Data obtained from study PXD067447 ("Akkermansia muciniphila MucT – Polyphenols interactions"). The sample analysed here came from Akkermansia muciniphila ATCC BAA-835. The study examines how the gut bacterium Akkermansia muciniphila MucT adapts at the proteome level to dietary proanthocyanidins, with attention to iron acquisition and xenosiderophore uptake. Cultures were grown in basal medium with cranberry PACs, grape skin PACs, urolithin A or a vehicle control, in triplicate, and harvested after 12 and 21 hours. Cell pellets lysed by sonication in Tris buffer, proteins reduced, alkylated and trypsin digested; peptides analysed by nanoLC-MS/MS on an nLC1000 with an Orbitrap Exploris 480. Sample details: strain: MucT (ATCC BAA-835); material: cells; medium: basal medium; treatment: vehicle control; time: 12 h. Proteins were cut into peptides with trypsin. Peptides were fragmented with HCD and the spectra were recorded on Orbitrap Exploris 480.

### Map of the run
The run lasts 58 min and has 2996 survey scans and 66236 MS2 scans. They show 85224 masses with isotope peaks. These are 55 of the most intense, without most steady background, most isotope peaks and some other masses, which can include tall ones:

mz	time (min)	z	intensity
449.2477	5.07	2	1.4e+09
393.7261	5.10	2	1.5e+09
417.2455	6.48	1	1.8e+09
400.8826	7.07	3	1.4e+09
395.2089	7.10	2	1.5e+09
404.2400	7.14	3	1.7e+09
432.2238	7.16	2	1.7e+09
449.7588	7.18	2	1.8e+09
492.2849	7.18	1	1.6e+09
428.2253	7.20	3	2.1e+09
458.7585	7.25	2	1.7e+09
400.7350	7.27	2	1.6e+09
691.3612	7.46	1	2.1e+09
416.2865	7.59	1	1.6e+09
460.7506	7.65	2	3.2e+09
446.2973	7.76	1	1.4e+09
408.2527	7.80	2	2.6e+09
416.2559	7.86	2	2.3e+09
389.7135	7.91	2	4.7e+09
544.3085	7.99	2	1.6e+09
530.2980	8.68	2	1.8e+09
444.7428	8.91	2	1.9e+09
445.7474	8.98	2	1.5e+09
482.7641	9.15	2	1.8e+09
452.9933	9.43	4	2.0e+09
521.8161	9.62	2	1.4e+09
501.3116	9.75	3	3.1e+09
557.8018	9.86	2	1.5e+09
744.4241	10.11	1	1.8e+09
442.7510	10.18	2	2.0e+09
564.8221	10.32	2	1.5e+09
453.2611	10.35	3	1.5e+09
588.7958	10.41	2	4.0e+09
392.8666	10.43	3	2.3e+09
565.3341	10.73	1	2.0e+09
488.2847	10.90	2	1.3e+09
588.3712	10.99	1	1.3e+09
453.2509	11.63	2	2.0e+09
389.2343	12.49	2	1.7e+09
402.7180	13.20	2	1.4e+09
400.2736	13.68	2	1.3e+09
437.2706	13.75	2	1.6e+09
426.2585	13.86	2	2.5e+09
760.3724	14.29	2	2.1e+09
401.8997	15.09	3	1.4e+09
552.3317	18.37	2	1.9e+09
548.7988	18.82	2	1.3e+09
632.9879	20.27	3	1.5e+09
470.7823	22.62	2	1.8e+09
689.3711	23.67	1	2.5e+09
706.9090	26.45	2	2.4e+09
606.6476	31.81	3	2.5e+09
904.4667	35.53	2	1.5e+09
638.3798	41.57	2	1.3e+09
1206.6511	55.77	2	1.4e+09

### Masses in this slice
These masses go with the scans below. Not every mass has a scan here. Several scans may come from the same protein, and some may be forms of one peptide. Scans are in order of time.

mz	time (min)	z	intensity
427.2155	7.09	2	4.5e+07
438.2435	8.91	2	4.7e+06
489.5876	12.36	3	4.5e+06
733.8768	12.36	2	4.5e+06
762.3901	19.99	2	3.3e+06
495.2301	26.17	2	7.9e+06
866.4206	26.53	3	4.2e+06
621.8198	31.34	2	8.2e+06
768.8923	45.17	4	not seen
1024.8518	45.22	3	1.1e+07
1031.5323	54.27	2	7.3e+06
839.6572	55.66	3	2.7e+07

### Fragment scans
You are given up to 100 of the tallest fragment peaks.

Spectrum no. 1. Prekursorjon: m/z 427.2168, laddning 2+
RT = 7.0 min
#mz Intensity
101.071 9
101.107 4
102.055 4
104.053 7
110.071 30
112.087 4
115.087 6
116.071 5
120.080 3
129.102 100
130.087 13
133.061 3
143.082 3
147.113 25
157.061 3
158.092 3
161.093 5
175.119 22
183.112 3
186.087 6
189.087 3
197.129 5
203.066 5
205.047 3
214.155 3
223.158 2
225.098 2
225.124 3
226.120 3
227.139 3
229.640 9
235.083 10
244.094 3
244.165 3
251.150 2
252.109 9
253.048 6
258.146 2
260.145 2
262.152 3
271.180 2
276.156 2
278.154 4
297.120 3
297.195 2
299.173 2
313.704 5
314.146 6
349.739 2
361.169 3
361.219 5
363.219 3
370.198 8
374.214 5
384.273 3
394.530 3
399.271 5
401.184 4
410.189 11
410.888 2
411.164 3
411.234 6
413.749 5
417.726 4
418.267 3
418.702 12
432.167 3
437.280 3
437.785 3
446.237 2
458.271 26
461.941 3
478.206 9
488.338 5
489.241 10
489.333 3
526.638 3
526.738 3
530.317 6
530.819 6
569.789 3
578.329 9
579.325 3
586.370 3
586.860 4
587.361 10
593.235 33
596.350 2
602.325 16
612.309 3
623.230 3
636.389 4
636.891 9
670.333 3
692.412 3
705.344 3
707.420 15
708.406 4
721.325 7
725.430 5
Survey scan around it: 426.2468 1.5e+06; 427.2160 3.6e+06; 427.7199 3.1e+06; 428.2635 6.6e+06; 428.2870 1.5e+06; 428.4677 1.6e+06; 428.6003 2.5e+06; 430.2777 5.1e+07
Potential peptides:
1. NHLDQAR (very strong)
Source protein: Thymidylate synthase (thyA, B2UP71)
Interpreted peaks: 101.071 imm(Q); 110.071 imm(H); 112.087 imm(R-NH3); 158.092 y1-NH3; 175.119 y1; 235.083 b2-NH3; 252.109 b2; 370.198 y6++; 374.214 y3; 418.702 precursor-NH3++; 489.241 y4; 602.325 y5

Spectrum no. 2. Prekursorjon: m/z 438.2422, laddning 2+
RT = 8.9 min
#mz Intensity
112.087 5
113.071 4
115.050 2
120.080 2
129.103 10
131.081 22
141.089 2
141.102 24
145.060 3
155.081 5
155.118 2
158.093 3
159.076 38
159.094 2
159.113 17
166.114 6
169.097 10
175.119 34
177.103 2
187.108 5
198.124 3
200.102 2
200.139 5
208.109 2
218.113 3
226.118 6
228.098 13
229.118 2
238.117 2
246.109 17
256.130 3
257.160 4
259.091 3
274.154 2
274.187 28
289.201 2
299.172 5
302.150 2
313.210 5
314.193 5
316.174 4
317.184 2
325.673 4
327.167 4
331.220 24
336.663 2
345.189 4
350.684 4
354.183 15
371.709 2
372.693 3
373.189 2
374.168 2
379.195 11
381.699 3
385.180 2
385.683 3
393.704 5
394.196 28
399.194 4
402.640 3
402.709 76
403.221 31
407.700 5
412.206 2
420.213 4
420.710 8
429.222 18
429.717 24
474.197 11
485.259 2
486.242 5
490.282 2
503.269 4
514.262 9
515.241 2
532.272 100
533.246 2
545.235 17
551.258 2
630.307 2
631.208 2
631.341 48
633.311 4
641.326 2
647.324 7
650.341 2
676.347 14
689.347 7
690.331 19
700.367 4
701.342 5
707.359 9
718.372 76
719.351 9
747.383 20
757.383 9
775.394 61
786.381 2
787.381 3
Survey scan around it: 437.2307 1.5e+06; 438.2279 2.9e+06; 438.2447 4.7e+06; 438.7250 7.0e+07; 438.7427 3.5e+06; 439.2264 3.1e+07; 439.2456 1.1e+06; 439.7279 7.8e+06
Potential peptides:
1. KAGELMAR (strong)
Source protein: TolC family protein (Amuc_0354, B2UMY7)
Interpreted peaks: 112.087 imm(R-NH3); 158.093 y1-NH3; 175.119 y1; 200.139 b2; 257.160 b3; 490.282 y4; 676.347 y6; 747.383 y7
Another precursor seems to contribute: APGFGDRR (2+), giving 169.097 b2; 226.118 b3; 331.220 y2; 373.189 b4; 503.269 y4; 545.235 b6; 650.341 y5; 707.359 y6

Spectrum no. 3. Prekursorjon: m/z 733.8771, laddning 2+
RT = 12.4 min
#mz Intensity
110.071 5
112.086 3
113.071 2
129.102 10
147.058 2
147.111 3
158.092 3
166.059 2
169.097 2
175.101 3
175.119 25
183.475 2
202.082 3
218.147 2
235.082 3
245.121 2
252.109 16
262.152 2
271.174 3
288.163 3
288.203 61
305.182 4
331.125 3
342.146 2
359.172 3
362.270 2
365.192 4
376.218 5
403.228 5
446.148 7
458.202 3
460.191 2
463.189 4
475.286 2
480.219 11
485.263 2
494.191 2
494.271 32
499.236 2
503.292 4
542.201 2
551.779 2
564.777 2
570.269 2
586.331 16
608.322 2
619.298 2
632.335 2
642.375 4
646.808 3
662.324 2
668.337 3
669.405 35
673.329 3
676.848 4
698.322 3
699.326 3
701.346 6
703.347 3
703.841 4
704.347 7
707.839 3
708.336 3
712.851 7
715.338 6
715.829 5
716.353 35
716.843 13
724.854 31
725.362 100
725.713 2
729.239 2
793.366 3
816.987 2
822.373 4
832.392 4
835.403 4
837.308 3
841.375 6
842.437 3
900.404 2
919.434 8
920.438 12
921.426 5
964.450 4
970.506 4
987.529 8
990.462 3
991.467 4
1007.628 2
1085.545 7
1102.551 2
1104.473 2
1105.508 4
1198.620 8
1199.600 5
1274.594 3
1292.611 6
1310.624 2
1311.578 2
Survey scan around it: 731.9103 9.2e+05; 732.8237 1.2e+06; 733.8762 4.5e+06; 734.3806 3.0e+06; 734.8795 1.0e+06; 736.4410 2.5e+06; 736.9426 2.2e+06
Against scan 1, this peptide measures about 613.32 Da heavier. Shared peaks include that scan's b2 and y1. Moved by the same mass, divided by the ion's charge: that scan's y3 to 987.529 (y8 here), y4 to 1102.551 (y9 here), y6++ to 676.848 (y11++ here).
Potential peptides:
1. NHLDQAREQLSR (very strong)
Source protein: Thymidylate synthase (thyA, B2UP71)
Interpreted peaks: 110.071 imm(H); 112.086 imm(R-NH3); 158.092 y1-NH3; 175.119 y1; 235.082 b2-NH3; 245.121 y2-NH3; 252.109 b2; 262.152 y2; 365.192 b3; 463.189 b4-NH3; 480.219 b4; 485.263 y8-H2O++; 494.271 y8++; 503.292 y4; 551.779 y9++; 608.322 y10++; 632.335 y5; 646.808 b11++; 668.337 y11-NH3++; 676.848 y11++; 725.362 precursor-NH3++; 835.403 b7; 842.437 y7-NH3; 964.450 b8; 970.506 y8-NH3; 987.529 y8; 1085.545 y9-NH3; 1102.551 y9; 1198.620 y10-NH3; 1292.611 b11

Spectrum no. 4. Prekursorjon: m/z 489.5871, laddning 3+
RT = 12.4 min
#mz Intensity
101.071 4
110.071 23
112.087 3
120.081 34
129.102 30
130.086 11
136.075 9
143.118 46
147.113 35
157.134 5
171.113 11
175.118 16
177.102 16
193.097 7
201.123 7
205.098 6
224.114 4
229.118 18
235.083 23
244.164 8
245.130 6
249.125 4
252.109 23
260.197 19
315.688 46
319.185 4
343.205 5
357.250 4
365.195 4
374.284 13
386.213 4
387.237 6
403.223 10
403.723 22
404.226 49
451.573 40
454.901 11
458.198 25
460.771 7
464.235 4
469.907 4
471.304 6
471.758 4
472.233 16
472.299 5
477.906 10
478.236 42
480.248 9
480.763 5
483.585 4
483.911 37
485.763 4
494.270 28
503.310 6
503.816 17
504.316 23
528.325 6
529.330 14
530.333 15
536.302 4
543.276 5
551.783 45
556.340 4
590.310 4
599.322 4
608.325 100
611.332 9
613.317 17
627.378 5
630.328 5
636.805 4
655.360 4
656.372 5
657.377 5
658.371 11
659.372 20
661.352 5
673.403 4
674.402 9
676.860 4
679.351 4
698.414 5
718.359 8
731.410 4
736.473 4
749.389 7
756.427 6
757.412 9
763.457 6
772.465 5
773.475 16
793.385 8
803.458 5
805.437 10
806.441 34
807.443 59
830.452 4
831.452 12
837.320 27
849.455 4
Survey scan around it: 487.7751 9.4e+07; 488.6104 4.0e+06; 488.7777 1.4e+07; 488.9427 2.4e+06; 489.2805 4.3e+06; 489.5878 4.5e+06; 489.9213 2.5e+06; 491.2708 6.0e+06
Same neutral mass as scan 3, in a different charge state and at about the same time. Shared peaks include that scan's b2, b3, y1, y8++, y9++, y10++ and y11++.
Potential peptides:
1. NHLDQAREQLSR (strong)
Source protein: Thymidylate synthase (thyA, B2UP71)
Interpreted peaks: 101.071 imm(Q); 110.071 imm(H); 112.087 imm(R-NH3); 175.118 y1; 224.114 a2; 235.083 b2-NH3; 252.109 b2; 365.195 b3; 386.213 y6-NH3++; 451.573 y11+++; 483.585 precursor-H2O+++; 483.911 precursor-NH3+++; 494.270 y8++; 551.783 y9++; 599.322 y10-H2O++; 608.325 y10++; 676.860 y11++

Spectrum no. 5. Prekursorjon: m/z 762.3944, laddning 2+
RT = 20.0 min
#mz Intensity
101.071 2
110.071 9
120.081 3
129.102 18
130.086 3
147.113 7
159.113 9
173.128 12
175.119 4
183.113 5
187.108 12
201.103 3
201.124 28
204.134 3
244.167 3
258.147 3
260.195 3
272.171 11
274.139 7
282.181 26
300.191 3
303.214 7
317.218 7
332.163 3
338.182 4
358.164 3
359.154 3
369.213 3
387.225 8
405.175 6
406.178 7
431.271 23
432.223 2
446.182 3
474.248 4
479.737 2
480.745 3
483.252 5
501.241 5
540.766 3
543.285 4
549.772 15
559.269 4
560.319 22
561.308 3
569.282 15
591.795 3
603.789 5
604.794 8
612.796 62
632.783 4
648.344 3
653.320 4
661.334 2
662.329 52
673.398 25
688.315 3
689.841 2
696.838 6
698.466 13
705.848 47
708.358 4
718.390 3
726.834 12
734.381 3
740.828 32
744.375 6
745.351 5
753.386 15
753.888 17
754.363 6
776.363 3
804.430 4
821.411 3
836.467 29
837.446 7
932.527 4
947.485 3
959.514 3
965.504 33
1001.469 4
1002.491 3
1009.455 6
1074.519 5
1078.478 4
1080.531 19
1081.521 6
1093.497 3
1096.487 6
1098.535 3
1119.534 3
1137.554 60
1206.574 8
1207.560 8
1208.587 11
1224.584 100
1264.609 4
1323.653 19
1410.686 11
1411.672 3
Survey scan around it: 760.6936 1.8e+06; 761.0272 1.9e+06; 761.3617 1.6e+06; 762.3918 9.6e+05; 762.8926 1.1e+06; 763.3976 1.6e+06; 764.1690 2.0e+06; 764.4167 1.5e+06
Potential peptides:
1. LSVSGDEYLEQRK (strong)
Source protein: TolC family protein (Amuc_0354, B2UMY7)
Interpreted peaks: 101.071 imm(Q); 129.102 y1-H2O; 130.086 y1-NH3; 147.113 y1; 159.113 internal SV-CO; 173.128 a2; 183.113 b2-H2O; 187.108 internal SV; 201.124 b2; 274.139 internal SVS; 282.181 b3-H2O; 300.191 b3; 303.214 y2; 359.154 internal VSGD; 369.213 b4-H2O; 387.225 b4; 431.271 y3; 474.248 y7-H2O++; 483.252 y7++; 540.766 y8++; 543.285 y4-NH3; 559.269 b6; 560.319 y4; 569.282 y9++; 603.789 y10-H2O++; 612.796 y10++; 653.320 y11-H2O++; 662.329 y11++; 673.398 y5; 688.315 b7; 696.838 y12-H2O++; 705.848 y12++; 753.386 precursor-H2O++; 753.888 precursor-H2O++ isotope; 836.467 y6; 947.485 y7-H2O; 965.504 y7; 1080.531 y8; 1093.497 b10; 1119.534 y9-H2O; 1137.554 y9; 1206.574 y10-H2O; 1207.560 y10-NH3; 1224.584 y10; 1323.653 y11; 1410.686 y12
Another precursor seems to contribute: LSHLDERELDLGK (2+), giving 204.134 y2; 317.218 y3; 338.182 b3; 959.514 y8; 1208.587 b10

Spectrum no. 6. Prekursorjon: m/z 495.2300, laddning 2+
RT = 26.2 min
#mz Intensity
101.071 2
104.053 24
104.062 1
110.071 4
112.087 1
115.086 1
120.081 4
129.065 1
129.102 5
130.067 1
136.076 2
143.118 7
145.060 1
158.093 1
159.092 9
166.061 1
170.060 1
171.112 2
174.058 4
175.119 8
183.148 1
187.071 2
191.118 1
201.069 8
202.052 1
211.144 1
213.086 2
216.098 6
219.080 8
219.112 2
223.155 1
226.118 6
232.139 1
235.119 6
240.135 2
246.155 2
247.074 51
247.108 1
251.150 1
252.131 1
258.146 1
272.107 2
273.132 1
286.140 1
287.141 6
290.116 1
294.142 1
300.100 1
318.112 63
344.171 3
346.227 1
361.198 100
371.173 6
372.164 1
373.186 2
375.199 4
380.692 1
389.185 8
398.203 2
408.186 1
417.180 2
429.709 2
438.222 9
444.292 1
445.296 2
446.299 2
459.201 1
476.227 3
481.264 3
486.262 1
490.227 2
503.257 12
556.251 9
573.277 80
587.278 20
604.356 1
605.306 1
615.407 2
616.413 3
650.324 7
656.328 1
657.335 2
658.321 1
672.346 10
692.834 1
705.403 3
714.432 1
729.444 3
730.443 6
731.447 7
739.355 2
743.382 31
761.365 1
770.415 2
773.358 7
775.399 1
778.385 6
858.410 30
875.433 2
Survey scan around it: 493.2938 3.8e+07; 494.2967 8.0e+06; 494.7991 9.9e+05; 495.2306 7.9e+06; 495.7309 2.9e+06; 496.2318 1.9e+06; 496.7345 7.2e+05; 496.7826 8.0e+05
Potential peptides:
1. MDAVPDWR (very strong)
Source protein: TolC family protein (Amuc_0354, B2UMY7)
Interpreted peaks: 104.053 imm(M); 112.087 imm(R-NH3); 143.118 internal AV-CO; 158.093 y1-NH3; 159.092 imm(W); 171.112 internal AV; 175.119 y1; 187.071 internal DA; 213.086 internal PD; 219.080 a2; 247.074 b2; 286.140 internal DAV; 287.141 y4++; 290.116 a3; 300.100 b3-H2O; 318.112 b3; 344.171 y2-NH3; 361.198 y2; 389.185 a4; 417.180 b4; 429.709 y7++; 459.201 y3-NH3; 476.227 y3; 556.251 y4-NH3; 573.277 y4; 672.346 y5; 743.382 y6; 858.410 y7

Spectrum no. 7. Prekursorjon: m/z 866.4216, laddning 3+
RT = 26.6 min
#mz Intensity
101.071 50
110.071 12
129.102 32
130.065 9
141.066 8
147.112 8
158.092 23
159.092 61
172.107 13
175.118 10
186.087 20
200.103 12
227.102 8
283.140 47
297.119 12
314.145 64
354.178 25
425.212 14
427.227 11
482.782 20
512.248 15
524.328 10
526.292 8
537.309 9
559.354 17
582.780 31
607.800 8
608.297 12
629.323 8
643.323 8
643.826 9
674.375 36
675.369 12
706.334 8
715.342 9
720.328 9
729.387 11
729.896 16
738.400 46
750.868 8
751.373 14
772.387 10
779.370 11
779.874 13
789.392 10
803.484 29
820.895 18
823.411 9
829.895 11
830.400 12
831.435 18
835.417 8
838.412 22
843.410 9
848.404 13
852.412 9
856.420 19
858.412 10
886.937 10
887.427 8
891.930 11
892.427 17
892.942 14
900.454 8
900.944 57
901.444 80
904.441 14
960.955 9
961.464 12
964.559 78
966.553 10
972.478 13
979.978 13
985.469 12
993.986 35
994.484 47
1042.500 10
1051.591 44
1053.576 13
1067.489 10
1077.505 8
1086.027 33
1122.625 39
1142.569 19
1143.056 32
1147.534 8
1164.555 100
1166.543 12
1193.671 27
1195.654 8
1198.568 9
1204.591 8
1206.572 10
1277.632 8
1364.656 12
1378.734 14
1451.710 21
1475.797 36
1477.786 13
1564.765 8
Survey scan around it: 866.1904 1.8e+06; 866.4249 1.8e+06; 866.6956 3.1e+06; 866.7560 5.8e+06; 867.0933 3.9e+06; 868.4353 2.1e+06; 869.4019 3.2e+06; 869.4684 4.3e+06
Potential peptides:
1. NAQISYNNQLSSLPYDDDGVQKK (very strong)
Source protein: TolC family protein (Amuc_0354, B2UMY7)
Interpreted peaks: 101.071 imm(Q); 129.102 y1-H2O; 147.112 y1; 158.092 a2; 186.087 b2; 297.119 b3-NH3; 314.145 b3; 427.227 b4; 559.354 y5; 582.780 y10++; 674.375 y6; 772.387 y7-NH3; 838.412 y15-NH3++; 887.427 y8-NH3; 904.441 y8; 960.955 y17++; 961.464 y17++ isotope; 1042.500 y18++; 1067.489 y9; 1077.505 y19-NH3++; 1086.027 y19++; 1142.569 y20++; 1147.534 y10-NH3; 1164.555 y10; 1206.572 y21++; 1277.632 y11; 1364.656 y12; 1451.710 y13; 1564.765 y14

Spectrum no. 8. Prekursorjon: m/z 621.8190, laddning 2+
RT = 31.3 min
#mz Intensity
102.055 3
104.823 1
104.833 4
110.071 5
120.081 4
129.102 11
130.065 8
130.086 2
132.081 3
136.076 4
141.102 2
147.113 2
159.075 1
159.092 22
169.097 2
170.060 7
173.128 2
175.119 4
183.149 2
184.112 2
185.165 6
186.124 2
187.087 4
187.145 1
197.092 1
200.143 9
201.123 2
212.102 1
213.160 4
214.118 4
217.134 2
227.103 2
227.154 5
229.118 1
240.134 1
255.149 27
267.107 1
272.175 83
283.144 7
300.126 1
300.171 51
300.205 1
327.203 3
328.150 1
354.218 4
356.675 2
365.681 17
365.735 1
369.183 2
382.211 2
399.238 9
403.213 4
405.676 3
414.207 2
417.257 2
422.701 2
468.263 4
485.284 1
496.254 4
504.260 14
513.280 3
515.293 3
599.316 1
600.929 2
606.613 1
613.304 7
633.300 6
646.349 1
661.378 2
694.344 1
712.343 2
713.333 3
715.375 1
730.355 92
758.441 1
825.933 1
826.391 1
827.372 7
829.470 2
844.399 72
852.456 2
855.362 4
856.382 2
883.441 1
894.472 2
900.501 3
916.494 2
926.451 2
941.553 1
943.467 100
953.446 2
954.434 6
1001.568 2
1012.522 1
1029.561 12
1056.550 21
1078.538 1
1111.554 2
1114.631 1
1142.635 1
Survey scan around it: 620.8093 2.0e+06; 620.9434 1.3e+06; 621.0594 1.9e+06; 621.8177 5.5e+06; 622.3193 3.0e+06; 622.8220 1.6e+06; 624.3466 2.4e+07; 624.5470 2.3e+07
Potential peptides:
1. WLVNPETMPR (very strong)
Source protein: TolC family protein (Amuc_0354, B2UMY7)
Interpreted peaks: 102.055 imm(E); 159.092 imm(W); 175.119 y1; 185.165 internal LV-CO; 186.124 internal VN-CO; 212.102 internal NP; 213.160 internal LV; 214.118 internal VN; 227.103 internal PE; 255.149 y2-NH3; 300.171 b2; 327.203 internal LVN; 328.150 internal PET; 356.675 y6-H2O++; 365.681 y6++; 399.238 b3; 403.213 y3; 422.701 y7++; 485.284 a4; 496.254 b4-NH3; 504.260 y4; 513.280 b4; 613.304 precursor-NH3++; 633.300 y5; 712.343 y6-H2O; 713.333 y6-NH3; 730.355 y6; 826.391 y7-H2O; 827.372 y7-NH3; 844.399 y7; 943.467 y8; 953.446 b8-H2O; 954.434 b8-NH3; 1056.550 y9

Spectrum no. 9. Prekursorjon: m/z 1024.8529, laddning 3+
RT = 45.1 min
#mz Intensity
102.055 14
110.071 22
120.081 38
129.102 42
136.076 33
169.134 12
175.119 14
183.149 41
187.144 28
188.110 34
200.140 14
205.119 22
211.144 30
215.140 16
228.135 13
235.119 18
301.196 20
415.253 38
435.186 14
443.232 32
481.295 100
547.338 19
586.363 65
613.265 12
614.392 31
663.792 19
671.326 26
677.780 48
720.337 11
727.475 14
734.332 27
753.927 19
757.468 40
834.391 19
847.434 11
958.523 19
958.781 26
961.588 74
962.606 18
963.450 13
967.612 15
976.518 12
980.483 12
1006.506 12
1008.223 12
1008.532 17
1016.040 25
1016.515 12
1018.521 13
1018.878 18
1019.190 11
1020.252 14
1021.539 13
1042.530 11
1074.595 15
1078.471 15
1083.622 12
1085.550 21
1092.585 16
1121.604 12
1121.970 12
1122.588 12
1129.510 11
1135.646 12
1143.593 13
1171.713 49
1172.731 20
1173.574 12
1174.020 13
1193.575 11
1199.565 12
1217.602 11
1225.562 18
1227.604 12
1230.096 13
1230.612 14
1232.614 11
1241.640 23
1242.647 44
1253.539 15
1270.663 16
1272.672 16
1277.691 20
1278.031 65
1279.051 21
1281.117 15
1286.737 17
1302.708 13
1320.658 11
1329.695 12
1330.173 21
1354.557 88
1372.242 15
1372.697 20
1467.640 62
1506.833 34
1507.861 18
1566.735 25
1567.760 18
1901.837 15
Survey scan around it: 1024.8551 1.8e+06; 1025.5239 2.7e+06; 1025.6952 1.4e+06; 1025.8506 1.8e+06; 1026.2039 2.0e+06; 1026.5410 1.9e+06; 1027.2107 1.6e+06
Potential peptides:
1. TIDGFHYEDFELVGYDPLPHIKAPISV (very strong)
Source protein: Thymidylate synthase (thyA, B2UP71)
Interpreted peaks: 102.055 imm(E); 110.071 imm(H); 120.081 imm(F); 136.076 imm(Y); 183.149 internal PL-CO; 187.144 a2; 200.140 internal KA; 205.119 y2; 211.144 internal PL; 215.140 b2; 235.119 internal PH; 415.253 y4; 435.186 internal VGYD; 481.295 y9++; 547.338 internal PHIKA; 586.363 y11++; 613.265 b10++; 614.392 y6; 671.326 b6; 677.780 b11++; 727.475 y7; 734.332 b12++; 753.927 y14++; 834.391 b7; 961.588 y9; 1019.190 precursor-NH3+++; 1171.713 y11; 1230.096 b21++; 1286.737 y12; 1320.658 b23-H2O++; 1354.557 b11; 1467.640 b12; 1506.833 y14; 1566.735 b13; 1901.837 b16

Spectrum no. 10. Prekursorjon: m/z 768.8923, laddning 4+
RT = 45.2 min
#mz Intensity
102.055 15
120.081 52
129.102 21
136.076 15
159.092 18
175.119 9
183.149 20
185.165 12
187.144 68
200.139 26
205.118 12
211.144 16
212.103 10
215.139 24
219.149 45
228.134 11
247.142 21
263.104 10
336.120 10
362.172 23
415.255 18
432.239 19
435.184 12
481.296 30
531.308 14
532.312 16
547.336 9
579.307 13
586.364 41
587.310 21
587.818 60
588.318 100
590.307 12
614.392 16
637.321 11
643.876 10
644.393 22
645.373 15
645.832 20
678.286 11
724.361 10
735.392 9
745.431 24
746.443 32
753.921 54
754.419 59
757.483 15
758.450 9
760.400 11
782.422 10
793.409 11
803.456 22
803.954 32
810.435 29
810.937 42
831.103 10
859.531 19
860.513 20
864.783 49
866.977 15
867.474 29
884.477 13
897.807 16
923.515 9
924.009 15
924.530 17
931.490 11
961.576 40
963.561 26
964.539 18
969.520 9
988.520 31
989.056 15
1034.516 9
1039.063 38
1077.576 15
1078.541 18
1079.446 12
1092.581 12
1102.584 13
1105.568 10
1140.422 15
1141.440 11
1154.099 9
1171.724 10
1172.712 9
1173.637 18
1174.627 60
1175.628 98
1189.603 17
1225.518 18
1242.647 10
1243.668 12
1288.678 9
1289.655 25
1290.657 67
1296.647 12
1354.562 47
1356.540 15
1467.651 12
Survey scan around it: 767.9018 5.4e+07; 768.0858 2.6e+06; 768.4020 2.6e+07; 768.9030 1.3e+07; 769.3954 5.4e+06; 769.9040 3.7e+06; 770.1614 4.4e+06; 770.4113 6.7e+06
Same neutral mass as scan 9, at another charge and at about the same time. Shared peaks include scan 9's y2, y4, y6, y9, y9++, y11, y11++ and y14++.
Potential peptides:
1. TIDGFHYEDFELVGYDPLPHIKAPISV (strong)
Source protein: Thymidylate synthase (thyA, B2UP71)
Interpreted peaks: 102.055 imm(E); 120.081 imm(F); 136.076 imm(Y); 187.144 a2; 205.118 y2; 215.139 b2; 336.120 internal GYD; 415.255 y4; 481.296 y9++; 547.336 internal PHIKA; 586.364 y11++; 614.392 y6; 643.876 y12++; 753.921 y14++; 754.419 y14++ isotope; 803.456 y15++; 803.954 y15++ isotope; 961.576 y9; 989.056 y18-H2O++; 1171.724 y11; 1225.518 b10; 1354.562 b11; 1467.651 b12
Another precursor seems to contribute: VFDPNCLTIVWAR (2+), giving 175.119 y1; 247.142 b2; 362.172 b3; 432.239 y3; 531.308 y4; 644.393 y5

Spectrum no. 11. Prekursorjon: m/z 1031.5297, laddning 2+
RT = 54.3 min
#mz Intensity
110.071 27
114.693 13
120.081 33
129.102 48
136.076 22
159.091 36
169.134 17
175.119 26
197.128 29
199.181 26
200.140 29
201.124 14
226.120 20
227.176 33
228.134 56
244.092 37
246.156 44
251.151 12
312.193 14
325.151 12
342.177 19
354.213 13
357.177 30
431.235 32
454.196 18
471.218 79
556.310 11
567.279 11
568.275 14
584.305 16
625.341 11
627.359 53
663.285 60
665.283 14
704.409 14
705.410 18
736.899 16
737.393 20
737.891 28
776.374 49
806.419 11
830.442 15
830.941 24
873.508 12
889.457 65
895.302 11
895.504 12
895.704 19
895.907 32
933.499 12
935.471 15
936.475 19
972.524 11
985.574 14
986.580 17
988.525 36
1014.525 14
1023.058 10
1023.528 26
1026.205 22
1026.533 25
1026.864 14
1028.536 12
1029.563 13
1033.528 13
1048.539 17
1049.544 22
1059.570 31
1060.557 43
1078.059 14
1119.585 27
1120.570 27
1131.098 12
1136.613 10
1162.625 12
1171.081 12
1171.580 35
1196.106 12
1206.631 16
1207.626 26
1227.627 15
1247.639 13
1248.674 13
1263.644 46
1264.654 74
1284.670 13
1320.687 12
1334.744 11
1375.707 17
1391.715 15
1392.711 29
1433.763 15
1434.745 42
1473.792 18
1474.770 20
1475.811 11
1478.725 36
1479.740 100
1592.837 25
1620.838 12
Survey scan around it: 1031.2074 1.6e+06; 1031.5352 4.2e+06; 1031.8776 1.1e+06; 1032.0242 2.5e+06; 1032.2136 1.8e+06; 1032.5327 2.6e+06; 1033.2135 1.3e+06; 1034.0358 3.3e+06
Potential peptides:
1. NLNEISQGFAVLLGNMDAR (strong)
Source protein: TolC family protein (Amuc_0354, B2UMY7)
Interpreted peaks: 120.081 imm(F); 175.119 y1; 200.140 a2; 228.134 b2; 246.156 y2; 325.151 b3-NH3; 342.177 b3; 357.177 internal LNE; 454.196 b4-NH3; 471.218 b4; 556.310 a5; 567.279 b5-NH3; 584.305 b5; 663.285 y6; 776.374 y7; 889.457 y8; 988.525 y9; 1059.570 y10; 1206.631 y11; 1263.644 y12; 1391.715 y13
Another precursor seems to contribute: RVYATLPAIFGEDWPQKALELFDAGGAR (3+), giving 431.235 y5; 704.409 b6; 806.419 y8; 1048.539 y10; 1119.585 y11

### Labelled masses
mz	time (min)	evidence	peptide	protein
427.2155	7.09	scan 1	NHLDQAR	thyA
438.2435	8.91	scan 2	KAGELMAR	TolC family protein (B2UMY7)
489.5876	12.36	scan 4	NHLDQAREQLSR	thyA
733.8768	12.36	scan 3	NHLDQAREQLSR	thyA
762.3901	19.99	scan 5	LSVSGDEYLEQRK	TolC family protein (B2UMY7)
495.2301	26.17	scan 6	MDAVPDWR	TolC family protein (B2UMY7)
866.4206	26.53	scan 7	NAQISYNNQLSSLPYDDDGVQKK	TolC family protein (B2UMY7)
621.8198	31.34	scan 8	WLVNPETMPR	TolC family protein (B2UMY7)
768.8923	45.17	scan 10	TIDGFHYEDFELVGYDPLPHIKAPISV	thyA
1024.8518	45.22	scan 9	TIDGFHYEDFELVGYDPLPHIKAPISV	thyA
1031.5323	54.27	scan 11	NLNEISQGFAVLLGNMDAR	TolC family protein (B2UMY7)
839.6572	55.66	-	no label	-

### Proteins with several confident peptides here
- Scans 1, 3, 4, 9 and 10: 3 peptides of Thymidylate synthase (thyA, B2UP71). These scans cover residues 218-229 and 245-271 of its 271 residues.
- Scans 2, 5, 6, 7, 8 and 11: 6 peptides of TolC family protein (Amuc_0354, B2UMY7). These scans cover residues 46-61, 184-206, 215-243 and 386-398 of its 429 residues.